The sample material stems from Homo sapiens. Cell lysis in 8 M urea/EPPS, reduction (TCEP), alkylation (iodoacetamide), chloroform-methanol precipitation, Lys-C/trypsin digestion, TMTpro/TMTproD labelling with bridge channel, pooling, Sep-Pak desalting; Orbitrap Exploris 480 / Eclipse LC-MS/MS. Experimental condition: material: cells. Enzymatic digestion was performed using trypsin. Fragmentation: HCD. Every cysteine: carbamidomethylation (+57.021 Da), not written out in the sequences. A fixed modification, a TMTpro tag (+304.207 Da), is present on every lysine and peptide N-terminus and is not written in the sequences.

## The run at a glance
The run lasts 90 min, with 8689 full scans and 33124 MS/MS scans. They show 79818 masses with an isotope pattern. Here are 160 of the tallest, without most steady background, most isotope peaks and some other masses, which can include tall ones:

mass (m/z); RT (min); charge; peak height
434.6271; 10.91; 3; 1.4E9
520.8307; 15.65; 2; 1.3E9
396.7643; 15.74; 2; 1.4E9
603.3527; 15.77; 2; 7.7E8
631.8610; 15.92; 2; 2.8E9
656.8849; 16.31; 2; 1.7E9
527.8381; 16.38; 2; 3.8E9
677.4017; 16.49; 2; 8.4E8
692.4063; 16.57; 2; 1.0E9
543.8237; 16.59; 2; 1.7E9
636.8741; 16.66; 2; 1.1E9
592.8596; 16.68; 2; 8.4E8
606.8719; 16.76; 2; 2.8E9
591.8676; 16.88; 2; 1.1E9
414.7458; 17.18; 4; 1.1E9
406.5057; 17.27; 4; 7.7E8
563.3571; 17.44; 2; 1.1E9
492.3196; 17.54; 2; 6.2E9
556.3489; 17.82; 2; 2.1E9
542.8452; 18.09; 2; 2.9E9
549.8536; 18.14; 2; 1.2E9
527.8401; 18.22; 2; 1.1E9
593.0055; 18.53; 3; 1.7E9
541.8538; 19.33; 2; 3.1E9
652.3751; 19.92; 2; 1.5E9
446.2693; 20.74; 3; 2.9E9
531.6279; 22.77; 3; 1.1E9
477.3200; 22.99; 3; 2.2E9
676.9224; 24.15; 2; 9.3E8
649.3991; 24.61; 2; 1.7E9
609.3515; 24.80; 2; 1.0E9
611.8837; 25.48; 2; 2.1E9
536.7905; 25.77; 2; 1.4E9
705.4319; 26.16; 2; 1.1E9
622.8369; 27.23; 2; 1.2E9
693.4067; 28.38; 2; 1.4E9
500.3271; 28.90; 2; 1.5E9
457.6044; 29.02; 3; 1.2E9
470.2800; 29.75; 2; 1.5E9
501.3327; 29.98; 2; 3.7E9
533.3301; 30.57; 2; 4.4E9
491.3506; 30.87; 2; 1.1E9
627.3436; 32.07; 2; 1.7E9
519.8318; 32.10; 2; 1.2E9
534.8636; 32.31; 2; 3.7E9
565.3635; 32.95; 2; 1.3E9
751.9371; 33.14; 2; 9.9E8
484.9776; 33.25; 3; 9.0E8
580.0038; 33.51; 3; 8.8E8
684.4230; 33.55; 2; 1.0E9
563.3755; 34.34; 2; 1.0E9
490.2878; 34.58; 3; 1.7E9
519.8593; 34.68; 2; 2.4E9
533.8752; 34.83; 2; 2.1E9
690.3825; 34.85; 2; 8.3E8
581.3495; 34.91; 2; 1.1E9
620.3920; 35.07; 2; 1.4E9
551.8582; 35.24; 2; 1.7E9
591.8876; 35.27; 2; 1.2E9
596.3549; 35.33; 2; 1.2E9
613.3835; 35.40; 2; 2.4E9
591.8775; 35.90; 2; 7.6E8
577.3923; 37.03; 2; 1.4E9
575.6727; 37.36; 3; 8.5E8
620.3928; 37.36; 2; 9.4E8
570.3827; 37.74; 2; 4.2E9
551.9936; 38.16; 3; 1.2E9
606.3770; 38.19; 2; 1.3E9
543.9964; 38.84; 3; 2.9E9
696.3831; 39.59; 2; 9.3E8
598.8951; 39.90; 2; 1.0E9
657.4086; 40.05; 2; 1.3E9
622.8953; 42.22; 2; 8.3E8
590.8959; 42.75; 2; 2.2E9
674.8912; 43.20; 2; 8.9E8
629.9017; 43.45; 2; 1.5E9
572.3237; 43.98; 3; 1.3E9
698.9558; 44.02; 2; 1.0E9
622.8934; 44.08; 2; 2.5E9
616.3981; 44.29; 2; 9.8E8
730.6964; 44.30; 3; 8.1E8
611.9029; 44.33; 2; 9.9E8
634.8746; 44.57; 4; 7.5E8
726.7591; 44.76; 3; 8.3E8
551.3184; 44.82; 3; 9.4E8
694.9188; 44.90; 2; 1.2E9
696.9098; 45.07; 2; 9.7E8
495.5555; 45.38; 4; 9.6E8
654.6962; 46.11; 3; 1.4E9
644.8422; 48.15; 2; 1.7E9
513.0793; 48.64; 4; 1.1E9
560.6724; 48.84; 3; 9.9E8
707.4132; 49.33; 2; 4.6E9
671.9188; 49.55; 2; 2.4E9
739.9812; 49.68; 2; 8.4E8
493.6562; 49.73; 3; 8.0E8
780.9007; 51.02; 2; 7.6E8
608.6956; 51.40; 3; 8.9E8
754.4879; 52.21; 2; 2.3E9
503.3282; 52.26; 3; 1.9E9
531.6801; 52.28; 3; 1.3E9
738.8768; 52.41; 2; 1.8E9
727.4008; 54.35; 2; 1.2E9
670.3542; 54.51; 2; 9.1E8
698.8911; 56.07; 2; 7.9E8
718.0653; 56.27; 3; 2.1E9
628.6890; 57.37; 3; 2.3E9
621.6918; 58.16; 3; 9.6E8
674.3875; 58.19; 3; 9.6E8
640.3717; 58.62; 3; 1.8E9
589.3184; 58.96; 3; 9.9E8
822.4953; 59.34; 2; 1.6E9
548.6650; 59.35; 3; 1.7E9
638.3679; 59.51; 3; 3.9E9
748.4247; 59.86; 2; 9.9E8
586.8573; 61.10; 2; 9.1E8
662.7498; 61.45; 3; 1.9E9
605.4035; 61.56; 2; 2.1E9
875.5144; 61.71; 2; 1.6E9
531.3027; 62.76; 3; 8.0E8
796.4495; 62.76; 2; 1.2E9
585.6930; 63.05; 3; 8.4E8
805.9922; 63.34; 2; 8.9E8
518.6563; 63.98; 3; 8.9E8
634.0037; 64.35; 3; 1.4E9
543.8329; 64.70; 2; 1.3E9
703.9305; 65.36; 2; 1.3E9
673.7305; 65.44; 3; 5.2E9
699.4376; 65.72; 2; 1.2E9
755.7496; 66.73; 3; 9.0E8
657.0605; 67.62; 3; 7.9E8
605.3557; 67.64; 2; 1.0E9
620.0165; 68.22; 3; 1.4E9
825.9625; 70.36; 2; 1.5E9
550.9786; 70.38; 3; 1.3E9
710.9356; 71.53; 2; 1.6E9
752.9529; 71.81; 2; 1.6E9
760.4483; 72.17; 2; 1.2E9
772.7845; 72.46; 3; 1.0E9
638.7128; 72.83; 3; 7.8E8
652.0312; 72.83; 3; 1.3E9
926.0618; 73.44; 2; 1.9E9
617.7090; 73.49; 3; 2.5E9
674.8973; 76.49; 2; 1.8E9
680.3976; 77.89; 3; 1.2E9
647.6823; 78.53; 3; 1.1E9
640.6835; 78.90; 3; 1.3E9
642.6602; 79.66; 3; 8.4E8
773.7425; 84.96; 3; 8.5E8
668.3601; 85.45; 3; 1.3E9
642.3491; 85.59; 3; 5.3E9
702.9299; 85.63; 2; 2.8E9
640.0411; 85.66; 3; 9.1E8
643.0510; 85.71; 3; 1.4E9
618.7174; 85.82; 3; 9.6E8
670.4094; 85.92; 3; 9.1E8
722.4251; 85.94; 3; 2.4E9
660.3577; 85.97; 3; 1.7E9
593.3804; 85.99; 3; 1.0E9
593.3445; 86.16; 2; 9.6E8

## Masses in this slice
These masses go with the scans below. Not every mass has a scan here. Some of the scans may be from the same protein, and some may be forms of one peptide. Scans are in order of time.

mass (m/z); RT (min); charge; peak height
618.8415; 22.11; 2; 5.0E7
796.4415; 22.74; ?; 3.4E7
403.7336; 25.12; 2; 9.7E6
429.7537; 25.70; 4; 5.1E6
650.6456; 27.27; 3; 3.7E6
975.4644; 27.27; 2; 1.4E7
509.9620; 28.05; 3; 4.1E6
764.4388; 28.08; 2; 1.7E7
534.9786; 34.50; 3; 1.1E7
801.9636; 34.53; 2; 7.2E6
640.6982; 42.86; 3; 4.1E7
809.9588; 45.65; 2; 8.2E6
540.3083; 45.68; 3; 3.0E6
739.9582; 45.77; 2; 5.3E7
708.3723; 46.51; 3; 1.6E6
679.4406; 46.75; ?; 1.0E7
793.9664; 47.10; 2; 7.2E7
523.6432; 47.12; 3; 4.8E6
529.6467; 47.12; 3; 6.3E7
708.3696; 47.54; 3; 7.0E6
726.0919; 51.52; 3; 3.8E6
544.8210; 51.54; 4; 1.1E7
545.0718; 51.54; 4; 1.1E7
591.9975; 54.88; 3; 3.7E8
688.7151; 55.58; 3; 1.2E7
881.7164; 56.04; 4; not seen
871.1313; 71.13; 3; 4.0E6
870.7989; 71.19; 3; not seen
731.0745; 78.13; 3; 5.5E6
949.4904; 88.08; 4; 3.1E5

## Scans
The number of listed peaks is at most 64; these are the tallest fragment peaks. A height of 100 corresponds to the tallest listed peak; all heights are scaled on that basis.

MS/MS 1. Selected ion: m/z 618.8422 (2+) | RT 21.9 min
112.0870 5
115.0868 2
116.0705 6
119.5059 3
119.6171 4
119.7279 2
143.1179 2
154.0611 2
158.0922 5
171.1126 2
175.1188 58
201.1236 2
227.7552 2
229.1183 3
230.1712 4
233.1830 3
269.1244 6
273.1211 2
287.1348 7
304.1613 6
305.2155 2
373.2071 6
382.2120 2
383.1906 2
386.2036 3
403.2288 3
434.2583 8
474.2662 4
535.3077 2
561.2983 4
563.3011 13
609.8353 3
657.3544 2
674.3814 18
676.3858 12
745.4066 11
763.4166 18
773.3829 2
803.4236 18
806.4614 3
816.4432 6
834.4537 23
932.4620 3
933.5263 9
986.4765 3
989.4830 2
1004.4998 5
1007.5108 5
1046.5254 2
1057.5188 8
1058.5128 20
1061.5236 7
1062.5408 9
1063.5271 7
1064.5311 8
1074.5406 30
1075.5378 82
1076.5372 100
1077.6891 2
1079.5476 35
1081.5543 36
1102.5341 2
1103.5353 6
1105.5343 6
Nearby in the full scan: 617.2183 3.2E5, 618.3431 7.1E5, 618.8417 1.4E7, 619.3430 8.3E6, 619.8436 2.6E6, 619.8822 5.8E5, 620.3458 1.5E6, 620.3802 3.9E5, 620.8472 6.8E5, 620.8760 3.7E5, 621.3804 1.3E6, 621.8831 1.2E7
What each peak is:
175.1188 → y1
834.4537 → b5
674.3814 → y6
763.4166 → b4
803.4236 → y7
563.3011 → b2
676.3858 → b3
745.4066 → b4-H2O
933.5263 → b6
434.2583 → b1
287.1348 → y2-NH3
304.1613 → y2
816.4432 → b5-H2O
158.0922 → y1-NH3
112.0870 → R-NH3 immonium
561.2983 → y5
474.2662 → y4
806.4614 → a5
609.8353 → precursor-H2O++
386.2036 → y3-NH3
403.2288 → y3
535.3077 → a2
657.3544 → y6-NH3
305.2155 → cleaved tag
Potential peptides:
#1 EELSAVER, probability 99%

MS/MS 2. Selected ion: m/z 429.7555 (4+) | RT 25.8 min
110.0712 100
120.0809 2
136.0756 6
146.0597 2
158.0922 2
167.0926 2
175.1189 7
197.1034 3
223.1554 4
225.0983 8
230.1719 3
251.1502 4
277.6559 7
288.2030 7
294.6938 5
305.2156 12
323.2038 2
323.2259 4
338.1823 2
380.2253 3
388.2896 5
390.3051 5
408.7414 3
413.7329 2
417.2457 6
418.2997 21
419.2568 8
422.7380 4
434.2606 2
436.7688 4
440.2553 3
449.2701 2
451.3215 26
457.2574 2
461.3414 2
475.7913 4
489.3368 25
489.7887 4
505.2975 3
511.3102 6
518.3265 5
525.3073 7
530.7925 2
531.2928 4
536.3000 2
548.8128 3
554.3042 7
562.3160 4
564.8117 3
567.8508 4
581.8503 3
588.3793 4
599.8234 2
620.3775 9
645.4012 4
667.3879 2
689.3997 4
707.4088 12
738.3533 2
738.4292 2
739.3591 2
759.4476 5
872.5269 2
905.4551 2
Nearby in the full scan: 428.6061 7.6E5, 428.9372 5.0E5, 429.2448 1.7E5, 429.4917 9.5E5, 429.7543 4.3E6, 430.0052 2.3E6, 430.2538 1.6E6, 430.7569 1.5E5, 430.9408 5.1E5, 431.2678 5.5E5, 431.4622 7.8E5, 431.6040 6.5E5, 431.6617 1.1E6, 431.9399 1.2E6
What each peak is:
110.0712 → H immonium
451.3215 → y1
489.3368 → b2
418.2997 → b1
707.4088 → b4
305.2156 → cleaved tag
620.3775 → b3
225.0983 → int SH
759.4476 → y4
294.6938 → y2++
390.3051 → a1
422.7380 → b5++
689.3997 → b4-H2O
436.7688 → y5++
645.4012 → y3
223.1554 → int HL-CO
251.1502 → int HL
588.3793 → y2
564.8117 → b8++
548.8128 → y7++
380.2253 → y4++
505.2975 → y6++
197.1034 → int SH-CO
338.1823 → int SHL
413.7329 → b5-H2O++
872.5269 → y5
323.2038 → y3++
536.3000 → b7++
461.3414 → a2
Potential peptides:
#1 LAMSHLNGHK, probability 90%

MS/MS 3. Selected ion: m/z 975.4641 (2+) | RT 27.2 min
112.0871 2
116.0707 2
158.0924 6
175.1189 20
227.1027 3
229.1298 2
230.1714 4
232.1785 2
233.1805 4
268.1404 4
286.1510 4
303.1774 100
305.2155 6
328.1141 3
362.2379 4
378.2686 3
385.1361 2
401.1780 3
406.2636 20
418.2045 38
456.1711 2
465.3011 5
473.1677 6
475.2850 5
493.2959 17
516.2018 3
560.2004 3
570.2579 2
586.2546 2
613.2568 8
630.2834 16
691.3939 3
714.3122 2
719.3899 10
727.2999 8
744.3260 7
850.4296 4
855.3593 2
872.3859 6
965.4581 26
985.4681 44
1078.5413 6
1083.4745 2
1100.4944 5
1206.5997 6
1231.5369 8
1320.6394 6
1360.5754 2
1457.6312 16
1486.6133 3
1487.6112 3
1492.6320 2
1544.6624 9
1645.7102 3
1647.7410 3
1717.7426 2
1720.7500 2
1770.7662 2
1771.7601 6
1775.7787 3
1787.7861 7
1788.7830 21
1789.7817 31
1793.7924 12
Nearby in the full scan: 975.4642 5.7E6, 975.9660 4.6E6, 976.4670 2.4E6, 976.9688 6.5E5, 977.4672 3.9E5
What each peak is:
303.1774 → y3
985.4681 → y9
418.2045 → y4
965.4581 → b6
175.1189 → y1
406.2636 → b1
493.2959 → b2
630.2834 → y6
1457.6312 → y13
719.3899 → b4
1544.6624 → y14
727.2999 → y7-NH3
1231.5369 → y11
613.2568 → y6-NH3
744.3260 → y7
473.1677 → int PEMD
1078.5413 → b7
1206.5997 → b8
305.2155 → cleaved tag
1320.6394 → b9
158.0924 → y1-NH3
872.3859 → y8
1100.4944 → y10
465.3011 → a2
475.2850 → b2-H2O
850.4296 → b5
286.1510 → y3-NH3
378.2686 → a1
401.1780 → y4-NH3
328.1141 → int PDD
227.1027 → int PE
1647.7410 → b12
516.2018 → y5-NH3
691.3939 → a4
855.3593 → y8-NH3
714.3122 → int PEMDIQ
1360.5754 → y12
1083.4745 → y10-NH3
112.0871 → R-NH3 immonium
586.2546 → int PEMDI
456.1711 → int PDDGA
385.1361 → int PDDG
229.1298 → y2-NH3
Potential peptides:
#1 TSPEMDIQNPDDGAR, probability 99%

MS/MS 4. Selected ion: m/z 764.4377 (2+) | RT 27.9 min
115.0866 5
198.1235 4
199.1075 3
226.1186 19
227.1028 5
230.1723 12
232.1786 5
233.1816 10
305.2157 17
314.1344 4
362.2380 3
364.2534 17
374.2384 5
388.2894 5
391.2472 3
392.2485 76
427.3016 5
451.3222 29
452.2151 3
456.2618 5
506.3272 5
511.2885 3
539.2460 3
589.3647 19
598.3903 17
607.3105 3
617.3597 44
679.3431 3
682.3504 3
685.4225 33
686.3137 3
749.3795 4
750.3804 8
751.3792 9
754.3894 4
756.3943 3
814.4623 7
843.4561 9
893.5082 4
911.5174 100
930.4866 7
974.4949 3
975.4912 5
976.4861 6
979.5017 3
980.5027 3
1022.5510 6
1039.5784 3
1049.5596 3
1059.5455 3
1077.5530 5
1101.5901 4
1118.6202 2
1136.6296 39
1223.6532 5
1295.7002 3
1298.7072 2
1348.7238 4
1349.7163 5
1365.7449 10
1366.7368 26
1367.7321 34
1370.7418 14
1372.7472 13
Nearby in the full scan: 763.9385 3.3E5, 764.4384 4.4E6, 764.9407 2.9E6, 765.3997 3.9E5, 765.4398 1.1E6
What each peak is:
911.5174 → y5
392.2485 → b1
617.3597 → b3
1136.6296 → y7
685.4225 → y3
451.3222 → y1
226.1186 → int PQ
589.3647 → a3
305.2157 → cleaved tag
598.3903 → y2
364.2534 → a1
843.4561 → b5
814.4623 → y4
930.4866 → b6
1022.5510 → y6-NH3
456.2618 → y5++
1077.5530 → b7
227.1028 → int PE
893.5082 → y5-H2O
314.1344 → int PES
198.1235 → int PQ-CO
452.2151 → int PQPE
511.2885 → y6-H2O++
1039.5784 → y6
199.1075 → int PE-CO
1049.5596 → a7
1059.5455 → b7-H2O
539.2460 → int PQPES
686.3137 → int PQPESF
1118.6202 → y7-H2O
Potential peptides:
#1 SPQPESFK, probability 99%

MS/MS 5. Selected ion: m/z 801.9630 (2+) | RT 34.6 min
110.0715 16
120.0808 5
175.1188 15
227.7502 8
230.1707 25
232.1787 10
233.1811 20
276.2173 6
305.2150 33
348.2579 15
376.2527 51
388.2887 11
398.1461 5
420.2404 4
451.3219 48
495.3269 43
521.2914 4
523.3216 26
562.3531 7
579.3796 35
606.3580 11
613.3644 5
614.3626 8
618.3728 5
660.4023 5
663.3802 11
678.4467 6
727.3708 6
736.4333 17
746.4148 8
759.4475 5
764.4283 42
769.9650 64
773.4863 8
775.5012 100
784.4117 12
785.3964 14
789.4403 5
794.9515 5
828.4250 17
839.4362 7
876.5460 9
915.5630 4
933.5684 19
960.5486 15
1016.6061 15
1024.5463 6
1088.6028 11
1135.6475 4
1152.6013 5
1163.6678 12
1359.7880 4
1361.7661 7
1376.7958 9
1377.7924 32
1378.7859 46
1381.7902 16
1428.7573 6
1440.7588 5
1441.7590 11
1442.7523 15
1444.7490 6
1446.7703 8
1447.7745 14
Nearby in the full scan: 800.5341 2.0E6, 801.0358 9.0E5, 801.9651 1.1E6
What each peak is:
775.5012 → y4
769.9650 → precursor-CH4SO++
376.2527 → b1
451.3219 → y1
495.3269 → a2
764.4283 → b5-CH4SO
579.3796 → y2
305.2150 → cleaved tag
523.3216 → b2
933.5684 → y6
828.4250 → b5
348.2579 → a1
1016.6061 → y7-CH4SO
960.5486 → b7-CH4SO
1163.6678 → y8-CH4SO
1088.6028 → b8-CH4SO
606.3580 → b3-CH4SO
663.3802 → b4-CH4SO
876.5460 → y5
562.3531 → y2-NH3
1024.5463 → b7
727.3708 → b4
678.4467 → y3
120.0808 → F immonium
1152.6013 → b8
915.5630 → y6-H2O
Potential peptides:
#1 AFM(ox)GTPVQK, probability 99%

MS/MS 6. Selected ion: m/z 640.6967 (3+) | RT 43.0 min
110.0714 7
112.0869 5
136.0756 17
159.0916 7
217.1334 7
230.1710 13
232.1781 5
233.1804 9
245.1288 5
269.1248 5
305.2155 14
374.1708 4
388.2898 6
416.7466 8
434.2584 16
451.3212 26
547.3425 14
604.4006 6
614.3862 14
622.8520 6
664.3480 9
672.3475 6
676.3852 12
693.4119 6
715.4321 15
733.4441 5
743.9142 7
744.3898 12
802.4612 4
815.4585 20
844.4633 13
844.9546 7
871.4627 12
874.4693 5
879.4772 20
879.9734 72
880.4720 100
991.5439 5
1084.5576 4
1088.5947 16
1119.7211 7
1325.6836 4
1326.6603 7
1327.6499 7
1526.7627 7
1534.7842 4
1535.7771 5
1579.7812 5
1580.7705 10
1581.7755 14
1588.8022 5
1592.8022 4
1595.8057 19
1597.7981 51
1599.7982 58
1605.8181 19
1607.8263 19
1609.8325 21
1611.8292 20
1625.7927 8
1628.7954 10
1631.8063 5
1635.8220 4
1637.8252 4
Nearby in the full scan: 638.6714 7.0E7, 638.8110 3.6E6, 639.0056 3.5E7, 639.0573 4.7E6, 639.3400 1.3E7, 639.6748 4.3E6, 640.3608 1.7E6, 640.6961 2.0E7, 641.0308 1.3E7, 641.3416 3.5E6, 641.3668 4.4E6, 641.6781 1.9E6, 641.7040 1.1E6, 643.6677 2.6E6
What each peak is:
451.3212 → y1
815.4585 → b4-NH3
136.0756 → Y immonium
1088.5947 → y6
434.2584 → b1
715.4321 → y3
547.3425 → b2
614.3862 → y2
305.2155 → cleaved tag
676.3852 → b3
416.7466 → b4++
743.9142 → y9++
622.8520 → y7++
112.0869 → R-NH3 immonium
991.5439 → y5
374.1708 → int PFE
Potential peptides:
#1 EIERPFETYK, probability 99%

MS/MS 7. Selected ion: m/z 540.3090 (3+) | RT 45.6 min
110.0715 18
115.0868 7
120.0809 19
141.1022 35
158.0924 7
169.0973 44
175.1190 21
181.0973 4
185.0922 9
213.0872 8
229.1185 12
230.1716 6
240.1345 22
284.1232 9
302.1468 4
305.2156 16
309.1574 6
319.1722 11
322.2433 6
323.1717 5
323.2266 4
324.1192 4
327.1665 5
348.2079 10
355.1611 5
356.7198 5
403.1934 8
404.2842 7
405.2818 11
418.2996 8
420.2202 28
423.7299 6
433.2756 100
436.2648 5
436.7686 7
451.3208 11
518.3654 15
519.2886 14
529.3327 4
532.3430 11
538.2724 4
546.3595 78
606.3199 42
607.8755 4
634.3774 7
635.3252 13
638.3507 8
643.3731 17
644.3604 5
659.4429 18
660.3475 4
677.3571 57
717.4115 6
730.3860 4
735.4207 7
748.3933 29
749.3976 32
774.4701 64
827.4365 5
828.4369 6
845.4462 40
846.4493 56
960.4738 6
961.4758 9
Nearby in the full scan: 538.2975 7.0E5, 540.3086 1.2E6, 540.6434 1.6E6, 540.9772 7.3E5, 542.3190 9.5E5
What each peak is:
433.2756 → b1
546.3595 → b2
774.4701 → b4
677.3571 → y7
169.0973 → int PA
606.3199 → y6
845.4462 → y9
141.1022 → int PA-CO
748.3933 → y8
420.2202 → y4
240.1345 → int PAA
175.1190 → y1
659.4429 → b3
305.2156 → cleaved tag
518.3654 → a2
519.2886 → y5
229.1185 → int LD
319.1722 → y3
405.2818 → a1
185.0922 → int DP-CO
284.1232 → int DPA
213.0872 → int DP
403.1934 → y4-NH3
158.0924 → y1-NH3
960.4738 → y10
827.4365 → y9-H2O
327.1665 → int PAAS
355.1611 → int DPAA
302.1468 → y3-NH3
529.3327 → b2-NH3
730.3860 → y8-H2O
Potential peptides:
#1 QILDPAASVTGSR, probability 99%

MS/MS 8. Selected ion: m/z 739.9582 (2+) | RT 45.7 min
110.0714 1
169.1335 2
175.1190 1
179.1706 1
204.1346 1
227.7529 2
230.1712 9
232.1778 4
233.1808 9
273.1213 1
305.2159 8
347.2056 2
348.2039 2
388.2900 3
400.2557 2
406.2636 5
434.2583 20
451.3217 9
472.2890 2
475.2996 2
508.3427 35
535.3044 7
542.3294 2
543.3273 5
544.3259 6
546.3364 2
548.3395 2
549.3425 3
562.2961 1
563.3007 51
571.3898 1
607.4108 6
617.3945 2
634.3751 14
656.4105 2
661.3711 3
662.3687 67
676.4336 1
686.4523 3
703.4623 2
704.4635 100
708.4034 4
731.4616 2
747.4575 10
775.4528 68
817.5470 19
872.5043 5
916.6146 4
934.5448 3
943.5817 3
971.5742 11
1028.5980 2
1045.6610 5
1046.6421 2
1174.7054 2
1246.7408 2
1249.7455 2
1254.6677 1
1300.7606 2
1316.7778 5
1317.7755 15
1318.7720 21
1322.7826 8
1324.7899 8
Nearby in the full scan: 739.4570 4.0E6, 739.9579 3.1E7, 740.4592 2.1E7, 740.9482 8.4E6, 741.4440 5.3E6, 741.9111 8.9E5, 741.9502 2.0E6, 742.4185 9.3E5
What each peak is:
704.4635 → y4
775.4528 → b4
662.3687 → b3
563.3007 → b2
508.3427 → y2
434.2583 → b1
817.5470 → y5
634.3751 → a3
971.5742 → b6
747.4575 → a4
451.3217 → y1
305.2159 → cleaved tag
535.3044 → a2
607.4108 → y3
872.5043 → b5
406.2636 → a1
1045.6610 → y7
916.6146 → y6
686.4523 → y4-H2O
943.5817 → a6
1028.5980 → b7
Potential peptides:
#1 EEVLPVGK, probability 99%

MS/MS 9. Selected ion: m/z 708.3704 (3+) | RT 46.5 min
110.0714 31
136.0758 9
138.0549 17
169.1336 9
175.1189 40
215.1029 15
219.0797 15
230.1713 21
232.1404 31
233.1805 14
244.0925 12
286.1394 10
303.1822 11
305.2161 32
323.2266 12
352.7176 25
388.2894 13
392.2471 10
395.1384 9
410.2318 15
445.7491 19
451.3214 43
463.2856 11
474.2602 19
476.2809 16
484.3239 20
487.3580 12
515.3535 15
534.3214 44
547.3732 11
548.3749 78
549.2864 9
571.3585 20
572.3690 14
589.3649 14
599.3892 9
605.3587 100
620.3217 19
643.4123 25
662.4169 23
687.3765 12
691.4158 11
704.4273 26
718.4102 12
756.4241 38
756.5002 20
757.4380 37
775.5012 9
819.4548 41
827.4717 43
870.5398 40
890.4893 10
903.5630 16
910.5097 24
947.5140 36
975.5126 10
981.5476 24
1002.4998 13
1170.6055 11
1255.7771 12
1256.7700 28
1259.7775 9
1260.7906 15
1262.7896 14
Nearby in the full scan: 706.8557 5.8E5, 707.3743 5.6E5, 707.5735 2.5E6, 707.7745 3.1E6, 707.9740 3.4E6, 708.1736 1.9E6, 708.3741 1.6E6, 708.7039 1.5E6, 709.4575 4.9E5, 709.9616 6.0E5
What each peak is:
605.3587 → b4
534.3214 → b3
827.4717 → y8
819.4548 → b6
175.1189 → y1
947.5140 → b8
305.2161 → cleaved tag
704.4273 → b5
981.5476 → y10-CH4SO
910.5097 → y9-CH4SO
484.3239 → y4
571.3585 → y5
244.0925 → int DAG
463.2856 → b2
286.1394 → int AVD
392.2471 → b1
890.4893 → b7
Potential peptides:
#1 SAAAVDAGMAM(ox)AGQSPVLR, probability 70%
#2 SAAAVDAGM(ox)AMAGQSPVLR, probability 25%
The site of the modification is ambiguous.

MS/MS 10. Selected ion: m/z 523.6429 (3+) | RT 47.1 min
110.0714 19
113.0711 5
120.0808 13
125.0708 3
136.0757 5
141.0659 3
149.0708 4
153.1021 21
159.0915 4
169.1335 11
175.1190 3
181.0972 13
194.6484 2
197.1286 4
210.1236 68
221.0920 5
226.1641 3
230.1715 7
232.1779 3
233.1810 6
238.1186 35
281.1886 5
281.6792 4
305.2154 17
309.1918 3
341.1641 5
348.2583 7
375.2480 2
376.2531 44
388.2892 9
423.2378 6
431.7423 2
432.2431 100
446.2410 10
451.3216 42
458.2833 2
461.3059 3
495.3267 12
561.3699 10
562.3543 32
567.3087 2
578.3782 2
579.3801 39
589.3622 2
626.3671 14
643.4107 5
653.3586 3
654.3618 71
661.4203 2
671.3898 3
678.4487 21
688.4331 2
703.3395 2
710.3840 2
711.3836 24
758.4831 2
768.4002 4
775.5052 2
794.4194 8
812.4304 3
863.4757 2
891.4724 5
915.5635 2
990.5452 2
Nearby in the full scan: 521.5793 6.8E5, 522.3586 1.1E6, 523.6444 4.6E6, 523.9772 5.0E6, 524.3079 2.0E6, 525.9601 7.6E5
Relative to scan 5, this peptide measures about 34.00 Da lighter. Recurring here: scan 5's b1, y1, y2, y3 and y4. Shifted by that mass: scan 5's b5 to 794.4194, b7 to 990.5452.
What each peak is:
654.3618 → b3
376.2531 → b1
451.3216 → y1
579.3801 → y2
238.1186 → int GT(-h2o)P
562.3543 → y2-NH3
711.3836 → b4
678.4487 → y3
153.1021 → int T(-h2o)P-CO
305.2154 → cleaved tag
626.3671 → a3
120.0808 → F immonium
181.0972 → int T(-h2o)P
495.3267 → a2
169.1335 → int PV-CO
561.3699 → y2-H2O
794.4194 → b5
348.2583 → a1
891.4724 → b6
113.0711 → int GT(-h2o)-CO
281.6792 → y2-NH3++
197.1286 → int PV
226.1641 → y1++
141.0659 → int GT(-h2o)
990.5452 → b7
661.4203 → y3-NH3
458.2833 → y6++
915.5635 → y6
863.4757 → a6
775.5052 → y4
Potential peptides:
#1 AFMGT(-h2o)PVQK, probability 90%

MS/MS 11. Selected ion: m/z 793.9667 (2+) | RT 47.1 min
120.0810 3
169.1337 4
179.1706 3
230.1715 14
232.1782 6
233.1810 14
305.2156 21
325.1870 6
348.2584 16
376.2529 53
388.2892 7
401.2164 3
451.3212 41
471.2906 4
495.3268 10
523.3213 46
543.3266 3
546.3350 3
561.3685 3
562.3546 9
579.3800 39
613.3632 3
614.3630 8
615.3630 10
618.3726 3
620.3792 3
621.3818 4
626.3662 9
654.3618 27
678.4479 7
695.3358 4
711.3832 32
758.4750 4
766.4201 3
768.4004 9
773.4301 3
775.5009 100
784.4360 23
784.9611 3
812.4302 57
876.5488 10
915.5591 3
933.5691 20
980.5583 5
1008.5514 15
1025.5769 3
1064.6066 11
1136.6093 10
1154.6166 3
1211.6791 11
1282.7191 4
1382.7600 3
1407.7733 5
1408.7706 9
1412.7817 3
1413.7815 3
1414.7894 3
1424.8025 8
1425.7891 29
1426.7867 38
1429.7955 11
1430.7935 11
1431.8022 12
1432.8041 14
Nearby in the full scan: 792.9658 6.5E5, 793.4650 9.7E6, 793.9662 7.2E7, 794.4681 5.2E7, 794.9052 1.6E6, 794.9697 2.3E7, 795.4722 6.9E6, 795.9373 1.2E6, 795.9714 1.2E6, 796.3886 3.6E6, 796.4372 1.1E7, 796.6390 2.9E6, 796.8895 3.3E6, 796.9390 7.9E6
Against scan 5, the neutral mass is about 15.99 Da lighter. Recurring here: that scan's b1, b2, y1, y2, y3, y4, y5 and y6. Shifted by that mass: scan 5's b4 to 711.3832, b5 to 812.4302, b7 to 1008.5514, b8 to 1136.6093.
What each peak is:
775.5009 → y4
812.4302 → b5
376.2529 → b1
523.3213 → b2
451.3212 → y1
579.3800 → y2
711.3832 → b4
654.3618 → b3
784.4360 → a5
305.2156 → cleaved tag
933.5691 → y6
348.2584 → a1
1008.5514 → b7
1064.6066 → y7
1211.6791 → y8
876.5488 → y5
1136.6093 → b8
495.3268 → a2
562.3546 → y2-NH3
626.3662 → a3
678.4479 → y3
325.1870 → int PVQ
980.5583 → a7
758.4750 → y4-NH3
784.9611 → precursor-H2O++
561.3685 → y2-H2O
915.5591 → y6-H2O
120.0810 → F immonium
Potential peptides:
#1 AFMGTPVQK, probability 99%

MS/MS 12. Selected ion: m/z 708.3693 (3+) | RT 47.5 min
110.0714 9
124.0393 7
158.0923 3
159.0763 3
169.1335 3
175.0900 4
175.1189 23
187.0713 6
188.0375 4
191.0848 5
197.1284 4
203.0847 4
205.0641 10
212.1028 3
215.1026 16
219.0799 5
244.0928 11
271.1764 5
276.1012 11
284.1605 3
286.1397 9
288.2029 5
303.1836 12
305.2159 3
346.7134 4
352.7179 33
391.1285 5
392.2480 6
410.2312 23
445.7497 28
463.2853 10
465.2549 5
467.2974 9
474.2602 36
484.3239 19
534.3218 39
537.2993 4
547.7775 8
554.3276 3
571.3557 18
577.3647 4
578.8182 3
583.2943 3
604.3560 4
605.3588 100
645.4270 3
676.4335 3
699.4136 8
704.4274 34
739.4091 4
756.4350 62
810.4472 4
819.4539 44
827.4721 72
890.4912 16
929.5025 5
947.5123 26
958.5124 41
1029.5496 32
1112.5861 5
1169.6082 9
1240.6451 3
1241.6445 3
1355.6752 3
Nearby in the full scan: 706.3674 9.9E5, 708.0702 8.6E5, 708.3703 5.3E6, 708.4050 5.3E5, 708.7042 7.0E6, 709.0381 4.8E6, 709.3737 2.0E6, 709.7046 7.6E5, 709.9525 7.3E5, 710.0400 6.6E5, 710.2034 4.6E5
What each peak is:
605.3588 → b4
827.4721 → y8
756.4350 → y7
819.4539 → b6
958.5124 → y9
534.3218 → b3
704.4274 → b5
1029.5496 → y10
947.5123 → b8
175.1189 → y1
484.3239 → y4
571.3557 → y5
890.4912 → b7
215.1026 → int VD
244.0928 → int DAG
276.1012 → int AGM(ox)
205.0641 → int GM(ox)
463.2853 → b2
467.2974 → y4-NH3
286.1397 → int AVD
1169.6082 → y12-CH4SO
699.4136 → y6
187.0713 → int DA
392.2480 → b1
288.2029 → y2
271.1764 → y2-NH3
391.1285 → int DAGM(ox)
929.5025 → b8-H2O
191.0848 → int M(ox)A-CO
219.0799 → int M(ox)A
1112.5861 → y11-CH4SO
175.0900 → int AM-CO
810.4472 → y8-NH3
577.3647 → a4
739.4091 → y7-NH3
197.1284 → int PV
203.0847 → int AM
169.1335 → int PV-CO
554.3276 → y5-NH3
284.1605 → int SPV
1355.6752 → y14-CH4SO
158.0923 → y1-NH3
159.0763 → int DA-CO
1241.6445 → y13-CH4SO M+1
676.4335 → a5
305.2159 → cleaved tag
1240.6451 → y13-CH4SO
Potential peptides:
#1 SAAAVDAGM(ox)AMAGQSPVLR, probability 99%

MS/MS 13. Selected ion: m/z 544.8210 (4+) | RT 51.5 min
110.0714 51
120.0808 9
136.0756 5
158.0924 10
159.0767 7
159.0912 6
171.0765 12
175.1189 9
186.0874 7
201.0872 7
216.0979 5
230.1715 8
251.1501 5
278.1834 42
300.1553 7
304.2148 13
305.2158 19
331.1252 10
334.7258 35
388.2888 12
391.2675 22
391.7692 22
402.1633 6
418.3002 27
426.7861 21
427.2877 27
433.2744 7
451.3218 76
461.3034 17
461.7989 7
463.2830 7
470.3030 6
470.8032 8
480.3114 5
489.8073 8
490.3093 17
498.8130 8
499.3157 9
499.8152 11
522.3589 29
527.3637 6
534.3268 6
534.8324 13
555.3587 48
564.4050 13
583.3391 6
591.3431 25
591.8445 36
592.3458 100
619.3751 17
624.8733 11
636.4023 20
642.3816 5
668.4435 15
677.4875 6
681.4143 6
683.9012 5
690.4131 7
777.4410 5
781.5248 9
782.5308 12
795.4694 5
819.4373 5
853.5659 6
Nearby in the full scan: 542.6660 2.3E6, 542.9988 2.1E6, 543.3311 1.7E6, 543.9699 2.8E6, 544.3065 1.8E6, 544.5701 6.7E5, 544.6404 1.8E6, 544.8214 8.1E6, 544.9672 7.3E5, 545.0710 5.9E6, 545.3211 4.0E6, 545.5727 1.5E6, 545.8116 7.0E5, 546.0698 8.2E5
What each peak is:
451.3218 → y1
110.0714 → H immonium
555.3587 → b2
278.1834 → b2++
591.8445 → b9++
334.7258 → b3++
522.3589 → y2
418.3002 → b1
391.7692 → b4++ M+1
391.2675 → b4++
426.7861 → b5++
636.4023 → y3
305.2158 → cleaved tag
619.3751 → y3-NH3
668.4435 → b3
499.8152 → b7++ M+2
158.0924 → int AN-CO
331.1252 → int SGAD
499.3157 → b7++ M+1
781.5248 → b4
489.8073 → b7-H2O++
498.8130 → b7++
690.4131 → y4-NH3
159.0767 → int AS
186.0874 → int AN
470.3030 → b6++
534.3268 → b8++
527.3637 → a2
251.1501 → int HI
216.0979 → int ASG
777.4410 → y5-NH3
Potential peptides:
#1 LHILASGADVTSANAK, probability 99%

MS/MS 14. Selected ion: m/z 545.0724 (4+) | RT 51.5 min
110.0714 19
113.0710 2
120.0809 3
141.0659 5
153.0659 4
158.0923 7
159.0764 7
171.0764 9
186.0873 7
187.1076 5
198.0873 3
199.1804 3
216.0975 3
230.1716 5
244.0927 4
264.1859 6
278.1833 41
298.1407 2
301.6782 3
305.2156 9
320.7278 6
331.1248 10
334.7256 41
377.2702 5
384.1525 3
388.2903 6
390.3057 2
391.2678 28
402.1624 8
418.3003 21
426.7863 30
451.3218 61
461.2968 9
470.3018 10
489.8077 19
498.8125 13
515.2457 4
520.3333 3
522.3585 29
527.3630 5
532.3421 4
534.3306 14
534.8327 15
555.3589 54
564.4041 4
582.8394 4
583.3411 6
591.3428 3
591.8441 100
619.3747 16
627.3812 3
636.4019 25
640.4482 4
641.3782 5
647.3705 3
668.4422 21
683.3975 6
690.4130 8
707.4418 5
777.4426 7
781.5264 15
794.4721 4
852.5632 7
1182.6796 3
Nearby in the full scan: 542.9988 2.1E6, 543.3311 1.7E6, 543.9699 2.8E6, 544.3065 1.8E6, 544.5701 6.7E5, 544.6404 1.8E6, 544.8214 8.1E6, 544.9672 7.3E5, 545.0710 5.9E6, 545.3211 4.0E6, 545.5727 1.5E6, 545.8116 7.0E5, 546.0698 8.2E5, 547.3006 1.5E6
What each peak is:
591.8441 → b9++
451.3218 → y1
555.3589 → b2
278.1833 → b2++
334.7256 → b3++
426.7863 → b5++
522.3585 → y2
391.2678 → b4++
636.4019 → y3
418.3003 → b1
668.4422 → b3
110.0714 → H immonium
489.8077 → b7-H2O++
619.3747 → y3-NH3
781.5264 → b4
534.8327 → b8++ M+1
534.3306 → b8++
498.8125 → b7++
331.1248 → int SGAD
470.3018 → b6++
461.2968 → b6-H2O++
305.2156 → cleaved tag
690.4130 → y4-NH3
159.0764 → int AS
186.0873 → int AN
158.0923 → int AN-CO
852.5632 → b5
777.4426 → y5-NH3
583.3411 → b9-H2O++ M+1
707.4418 → y4
527.3630 → a2
141.0659 → int AS-H2O
641.3782 → b10++
582.8394 → b9-H2O++
244.0927 → int GAD
640.4482 → a3
794.4721 → y5
216.0975 → int ASG
1182.6796 → b9
198.0873 → int ASG-H2O
390.3057 → a1
Potential peptides:
#1 LHILASGADVTSANAK as its M+1 isotope, probability 99%

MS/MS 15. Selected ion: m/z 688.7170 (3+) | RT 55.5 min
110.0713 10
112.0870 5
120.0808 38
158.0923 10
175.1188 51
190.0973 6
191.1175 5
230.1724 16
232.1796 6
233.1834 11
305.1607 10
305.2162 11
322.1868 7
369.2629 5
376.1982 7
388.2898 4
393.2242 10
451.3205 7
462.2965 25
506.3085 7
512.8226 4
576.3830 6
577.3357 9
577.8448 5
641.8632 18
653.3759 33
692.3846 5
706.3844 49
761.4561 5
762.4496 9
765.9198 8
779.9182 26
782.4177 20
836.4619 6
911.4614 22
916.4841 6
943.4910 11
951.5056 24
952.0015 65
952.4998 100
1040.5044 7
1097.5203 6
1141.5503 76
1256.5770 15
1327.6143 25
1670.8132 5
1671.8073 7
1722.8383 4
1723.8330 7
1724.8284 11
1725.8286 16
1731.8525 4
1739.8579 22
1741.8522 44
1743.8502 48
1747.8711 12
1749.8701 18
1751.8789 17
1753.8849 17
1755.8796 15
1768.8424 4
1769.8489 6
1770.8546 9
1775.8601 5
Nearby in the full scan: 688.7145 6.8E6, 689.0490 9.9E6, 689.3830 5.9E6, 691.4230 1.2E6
What each peak is:
1141.5503 → y9
175.1188 → y1
706.3844 → b7++
120.0808 → F immonium
653.3759 → y5
779.9182 → b8++
1327.6143 → y11
462.2965 → b3++
911.4614 → y7
782.4177 → y6
641.8632 → b6++
1256.5770 → y10
305.2162 → cleaved tag
158.0923 → y1-NH3
305.1607 → y2-NH3
393.2242 → y3
577.3357 → b5++
506.3085 → y4
376.1982 → y3-NH3
322.1868 → y2
1040.5044 → y8
836.4619 → b9++
369.2629 → b1++
112.0870 → R-NH3 immonium
512.8226 → b4++
Potential peptides:
#1 KADTEEEFLAFR, probability 99%

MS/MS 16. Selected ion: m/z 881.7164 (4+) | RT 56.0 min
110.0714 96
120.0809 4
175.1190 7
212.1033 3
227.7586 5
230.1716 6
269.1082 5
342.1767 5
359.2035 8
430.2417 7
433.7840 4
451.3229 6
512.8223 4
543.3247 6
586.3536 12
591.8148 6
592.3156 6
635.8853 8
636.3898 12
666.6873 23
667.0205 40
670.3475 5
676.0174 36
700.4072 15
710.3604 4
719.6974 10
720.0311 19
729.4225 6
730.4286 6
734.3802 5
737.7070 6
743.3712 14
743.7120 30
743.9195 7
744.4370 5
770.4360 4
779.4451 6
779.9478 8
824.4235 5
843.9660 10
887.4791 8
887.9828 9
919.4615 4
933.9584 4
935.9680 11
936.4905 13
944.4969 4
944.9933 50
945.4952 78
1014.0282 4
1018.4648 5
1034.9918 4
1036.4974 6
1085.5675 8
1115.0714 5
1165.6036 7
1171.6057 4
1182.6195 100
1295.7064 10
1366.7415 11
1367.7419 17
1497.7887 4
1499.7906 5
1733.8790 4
What each peak is:
1182.6195 → y12
110.0714 → H immonium
945.4952 → b12++ M+1
944.9933 → b12++
676.0174 → b13+++
743.7120 → b15+++ M+1
720.0311 → b14+++ M+1
1367.7419 → y14 M+1
700.4072 → b7++
743.3712 → b15+++
936.4905 → b12-NH3++
636.3898 → b6++ M+1
586.3536 → b5++
1366.7415 → y14
1295.7064 → y13
719.6974 → b14+++
843.9660 → b10++
887.9828 → b11++ M+1
779.9478 → b9++ M+1
359.2035 → y3
1085.5675 → y11
887.4791 → b11++
635.8853 → b6++
743.9195 → b8++
1165.6036 → y12-NH3
175.1190 → y1
430.2417 → y4
543.3247 → y5
779.4451 → b9++
730.4286 → y7 M+1
592.3156 → y12++ M+1
591.8148 → y12++
729.4225 → y7
269.1082 → int HM
342.1767 → y3-NH3
770.4360 → b9-H2O++
1497.7887 → y15
433.7840 → b2++
120.0809 → F immonium
512.8223 → b4++
212.1033 → int PGG
Potential peptides:
#1 KETGFVESAESDHMAIPGGNQSVLAPSR as its M+1 isotope, probability 90%

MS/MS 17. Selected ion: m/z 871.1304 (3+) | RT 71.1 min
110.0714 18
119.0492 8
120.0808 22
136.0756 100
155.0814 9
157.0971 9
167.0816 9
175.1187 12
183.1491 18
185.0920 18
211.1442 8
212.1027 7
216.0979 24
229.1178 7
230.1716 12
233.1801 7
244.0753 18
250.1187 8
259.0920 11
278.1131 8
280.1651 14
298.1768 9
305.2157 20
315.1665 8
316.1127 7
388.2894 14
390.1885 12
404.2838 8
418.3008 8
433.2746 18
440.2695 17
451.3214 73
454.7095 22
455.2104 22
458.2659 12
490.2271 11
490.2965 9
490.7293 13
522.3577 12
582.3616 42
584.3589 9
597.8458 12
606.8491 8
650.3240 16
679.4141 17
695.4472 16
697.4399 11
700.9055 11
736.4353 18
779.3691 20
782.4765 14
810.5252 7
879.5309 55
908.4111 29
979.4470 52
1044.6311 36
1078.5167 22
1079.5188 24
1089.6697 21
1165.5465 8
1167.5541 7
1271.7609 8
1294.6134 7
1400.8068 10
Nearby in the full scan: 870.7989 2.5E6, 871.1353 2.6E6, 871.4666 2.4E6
What each peak is:
451.3214 → y1
879.5309 → y5
979.4470 → b6
582.3616 → y2
908.4111 → b5
1079.5188 → b7 M+1
1078.5167 → b7
1089.6697 → y7
779.3691 → b4
305.2157 → cleaved tag
433.2746 → b1
440.2695 → y5++
650.3240 → b3
695.4472 → y3
782.4765 → y4
280.1651 → int LPS-H2O
490.2965 → b2
298.1768 → int LPS
315.1665 → int VSQ
1165.5465 → b8
Potential peptides:
#1 QGCEEAVSQVEPLPSLMK as its M+1 isotope, probability 80%
#2 QGCEEAVSQ(deam)VEPLPSLMK, probability 5%
Deamidation and a 13C precursor both add about 1 Da.

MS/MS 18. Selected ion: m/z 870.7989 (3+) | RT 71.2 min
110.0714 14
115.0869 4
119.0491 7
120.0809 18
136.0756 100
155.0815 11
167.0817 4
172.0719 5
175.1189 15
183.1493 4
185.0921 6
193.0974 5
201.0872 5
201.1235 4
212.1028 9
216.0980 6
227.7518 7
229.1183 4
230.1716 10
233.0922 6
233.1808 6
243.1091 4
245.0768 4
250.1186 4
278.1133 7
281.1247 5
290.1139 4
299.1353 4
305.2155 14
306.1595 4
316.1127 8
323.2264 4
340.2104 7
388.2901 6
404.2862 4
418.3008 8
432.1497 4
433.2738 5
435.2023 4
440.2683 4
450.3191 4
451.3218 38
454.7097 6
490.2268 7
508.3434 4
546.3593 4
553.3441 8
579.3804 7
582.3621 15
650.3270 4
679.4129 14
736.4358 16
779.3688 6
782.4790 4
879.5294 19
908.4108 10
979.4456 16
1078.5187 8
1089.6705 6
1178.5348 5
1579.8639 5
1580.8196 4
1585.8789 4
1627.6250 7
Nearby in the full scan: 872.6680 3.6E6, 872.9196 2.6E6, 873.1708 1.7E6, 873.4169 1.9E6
What each peak is:
451.3218 → y1
879.5294 → y5
979.4456 → b6
582.3621 → y2
305.2155 → cleaved tag
908.4108 → b5
1078.5187 → b7
1089.6705 → y7
779.3688 → b4
433.2738 → b1
440.2683 → y5++
650.3270 → b3
782.4790 → y4
Potential peptides:
#1 QGCEEAVSQVEPLPSLMK, probability 99%

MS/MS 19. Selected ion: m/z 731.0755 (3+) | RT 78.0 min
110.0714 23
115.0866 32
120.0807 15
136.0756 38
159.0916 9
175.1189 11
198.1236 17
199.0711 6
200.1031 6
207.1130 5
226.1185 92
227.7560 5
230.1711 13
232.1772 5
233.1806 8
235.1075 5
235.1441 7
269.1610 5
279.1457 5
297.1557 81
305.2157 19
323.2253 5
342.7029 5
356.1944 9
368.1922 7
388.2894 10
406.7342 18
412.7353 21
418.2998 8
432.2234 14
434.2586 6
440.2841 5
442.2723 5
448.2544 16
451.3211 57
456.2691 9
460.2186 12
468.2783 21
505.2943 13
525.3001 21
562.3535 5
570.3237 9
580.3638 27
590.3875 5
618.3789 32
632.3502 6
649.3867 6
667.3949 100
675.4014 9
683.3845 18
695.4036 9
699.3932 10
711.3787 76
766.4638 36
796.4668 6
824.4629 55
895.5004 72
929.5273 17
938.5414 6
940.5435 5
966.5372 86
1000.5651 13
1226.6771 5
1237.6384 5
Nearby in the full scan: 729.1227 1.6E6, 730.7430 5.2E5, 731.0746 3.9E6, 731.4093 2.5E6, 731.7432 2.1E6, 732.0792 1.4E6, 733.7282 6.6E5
What each peak is:
667.3949 → y3
226.1185 → int PQ
966.5372 → b6
297.1557 → int APQ
711.3787 → b3
895.5004 → b5
451.3211 → y1
824.4629 → b4
136.0756 → Y immonium
766.4638 → y4
580.3638 → y2
525.3001 → b2
468.2783 → b1
305.2157 → cleaved tag
683.3845 → a3
929.5273 → y5
198.1236 → int PQ-CO
1000.5651 → y6
460.2186 → int PQAY
159.0916 → W immonium
368.1922 → int AAPQ
938.5414 → a6
796.4668 → a4
200.1031 → int QA
649.3867 → y3-H2O
207.1130 → int AY-CO
235.1075 → int AY
440.2841 → a1
562.3535 → y2-H2O
Potential peptides:
#1 YGWLAAPQAYVSEK, probability 99%

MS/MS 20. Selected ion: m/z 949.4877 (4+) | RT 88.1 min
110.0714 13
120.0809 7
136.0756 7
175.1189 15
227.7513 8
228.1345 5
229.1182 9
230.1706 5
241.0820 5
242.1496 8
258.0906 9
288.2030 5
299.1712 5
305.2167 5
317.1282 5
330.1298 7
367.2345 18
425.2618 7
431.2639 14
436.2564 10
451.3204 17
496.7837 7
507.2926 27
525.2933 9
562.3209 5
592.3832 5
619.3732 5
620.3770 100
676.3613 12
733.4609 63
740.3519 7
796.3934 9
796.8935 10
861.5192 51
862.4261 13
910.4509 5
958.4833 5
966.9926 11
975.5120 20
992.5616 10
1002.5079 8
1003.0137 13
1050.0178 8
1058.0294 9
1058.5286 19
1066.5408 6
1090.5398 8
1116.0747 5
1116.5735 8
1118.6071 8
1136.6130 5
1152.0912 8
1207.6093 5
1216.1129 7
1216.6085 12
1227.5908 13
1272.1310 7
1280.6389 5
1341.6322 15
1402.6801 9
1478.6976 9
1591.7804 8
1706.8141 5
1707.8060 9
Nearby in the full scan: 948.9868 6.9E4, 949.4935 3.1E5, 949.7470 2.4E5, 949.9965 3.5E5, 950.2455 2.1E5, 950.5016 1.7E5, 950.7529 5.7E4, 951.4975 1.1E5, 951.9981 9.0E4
What each peak is:
620.3770 → b3
733.4609 → b4
861.5192 → b5
507.2926 → b2
975.5120 → y8
1058.5286 → y18-NH3++ M+1
175.1189 → y1
1341.6322 → y11
1227.5908 → y10
1003.0137 → y17++ M+1
110.0714 → H immonium
862.4261 → y7
1216.6085 → y21++ M+1
676.3613 → y5
966.9926 → y16++
796.8935 → y13++ M+1
436.2564 → b1
992.5616 → b6
1058.0294 → y18-NH3++
1478.6976 → y12
1707.8060 → y14 M+1
796.3934 → y13++
229.1182 → int VE
242.1496 → int IQ
1116.5735 → y19++ M+1
1002.5079 → y17++
1118.6071 → b8-H2O
1591.7804 → y13
1090.5398 → y9
1216.1129 → y21++
330.1298 → int EEA
425.2618 → y3
1272.1310 → y22-NH3++
1066.5408 → y18++
958.4833 → y8-NH3
1136.6130 → b8
1207.6093 → b30+++
562.3209 → y4
910.4509 → y15++
592.3832 → a3
1116.0747 → y19++
305.2167 → cleaved tag
299.1712 → int AVQ
1706.8141 → y14
288.2030 → y2
228.1345 → int VQ
317.1282 → int QMG
1280.6389 → y22++
Potential peptides:
#1 MALIQMGSVEEAVQALIDLHNHDLGENHHLR, probability 99%

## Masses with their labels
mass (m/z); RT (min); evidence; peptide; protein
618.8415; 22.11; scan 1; EELSAVER; MKI67
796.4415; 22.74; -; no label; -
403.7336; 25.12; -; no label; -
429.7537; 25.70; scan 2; LAMSHLNGHK; PTBP1
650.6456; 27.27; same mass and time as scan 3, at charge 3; TSPEMDIQNPDDGAR; MKI67
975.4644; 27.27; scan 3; TSPEMDIQNPDDGAR; MKI67
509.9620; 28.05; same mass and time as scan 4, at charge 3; SPQPESFK; MKI67
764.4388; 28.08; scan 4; SPQPESFK; MKI67
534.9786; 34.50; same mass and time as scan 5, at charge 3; AFM(ox)GTPVQK; MKI67
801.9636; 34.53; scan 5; AFM(ox)GTPVQK; MKI67
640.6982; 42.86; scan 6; EIERPFETYK; MKI67
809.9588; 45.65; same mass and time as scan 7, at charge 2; QILDPAASVTGSR; MKI67
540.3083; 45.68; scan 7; QILDPAASVTGSR; MKI67
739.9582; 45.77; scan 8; EEVLPVGK; MKI67
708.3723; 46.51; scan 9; SAAAVDAGMAM(ox)AGQSPVLR (site uncertain); PTBP1
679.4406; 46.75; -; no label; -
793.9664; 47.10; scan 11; AFMGTPVQK; MKI67
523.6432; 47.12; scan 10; AFMGT(-h2o)PVQK; MKI67
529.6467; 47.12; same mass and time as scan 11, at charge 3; AFMGTPVQK; MKI67
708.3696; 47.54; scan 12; SAAAVDAGM(ox)AMAGQSPVLR; PTBP1
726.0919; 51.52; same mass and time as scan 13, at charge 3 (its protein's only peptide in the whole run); LHILASGADVTSANAK; BAZ1A (rests on one peptide)
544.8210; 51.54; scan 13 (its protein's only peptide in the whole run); LHILASGADVTSANAK; BAZ1A (rests on one peptide)
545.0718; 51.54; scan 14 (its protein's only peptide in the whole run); LHILASGADVTSANAK as its M+1 isotope; BAZ1A (rests on one peptide)
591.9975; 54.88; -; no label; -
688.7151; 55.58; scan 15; KADTEEEFLAFR; MKI67
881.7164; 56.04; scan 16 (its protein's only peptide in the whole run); KETGFVESAESDHMAIPGGNQSVLAPSR as its M+1 isotope; MCM3AP (rests on one peptide)
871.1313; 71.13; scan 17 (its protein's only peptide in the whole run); QGCEEAVSQVEPLPSLMK as its M+1 isotope (uncertain); MCM3AP (rests on one peptide)
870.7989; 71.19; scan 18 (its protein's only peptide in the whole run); QGCEEAVSQVEPLPSLMK; MCM3AP (rests on one peptide)
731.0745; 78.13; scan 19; YGWLAAPQAYVSEK; GBE1
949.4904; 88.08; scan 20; MALIQMGSVEEAVQALIDLHNHDLGENHHLR; PTBP1

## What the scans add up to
- Scans 1, 3, 4, 5, 6, 7, 8, 10, 11 and 15: 8 peptides of Proliferation marker protein Ki-67 (MKI67, P46013). These scans cover residues 924-933, 1189-1197, 1761-1772, 2010-2017, 2466-2473, 2531-2543, 2614-2621 and 3127-3141 of its 3256 residues.
- Scans 2, 9, 12 and 20: 3 peptides of Polypyrimidine tract-binding protein 1 (PTBP1, P26599). These scans cover residues 167-185, 415-424 and 519-549 of its 557 residues.
- Scans 16, 17 and 18: 2 peptides of Germinal-center associated nuclear protein (MCM3AP, O60318). These scans cover residues 272-289 and 362-389 of its 1980 residues.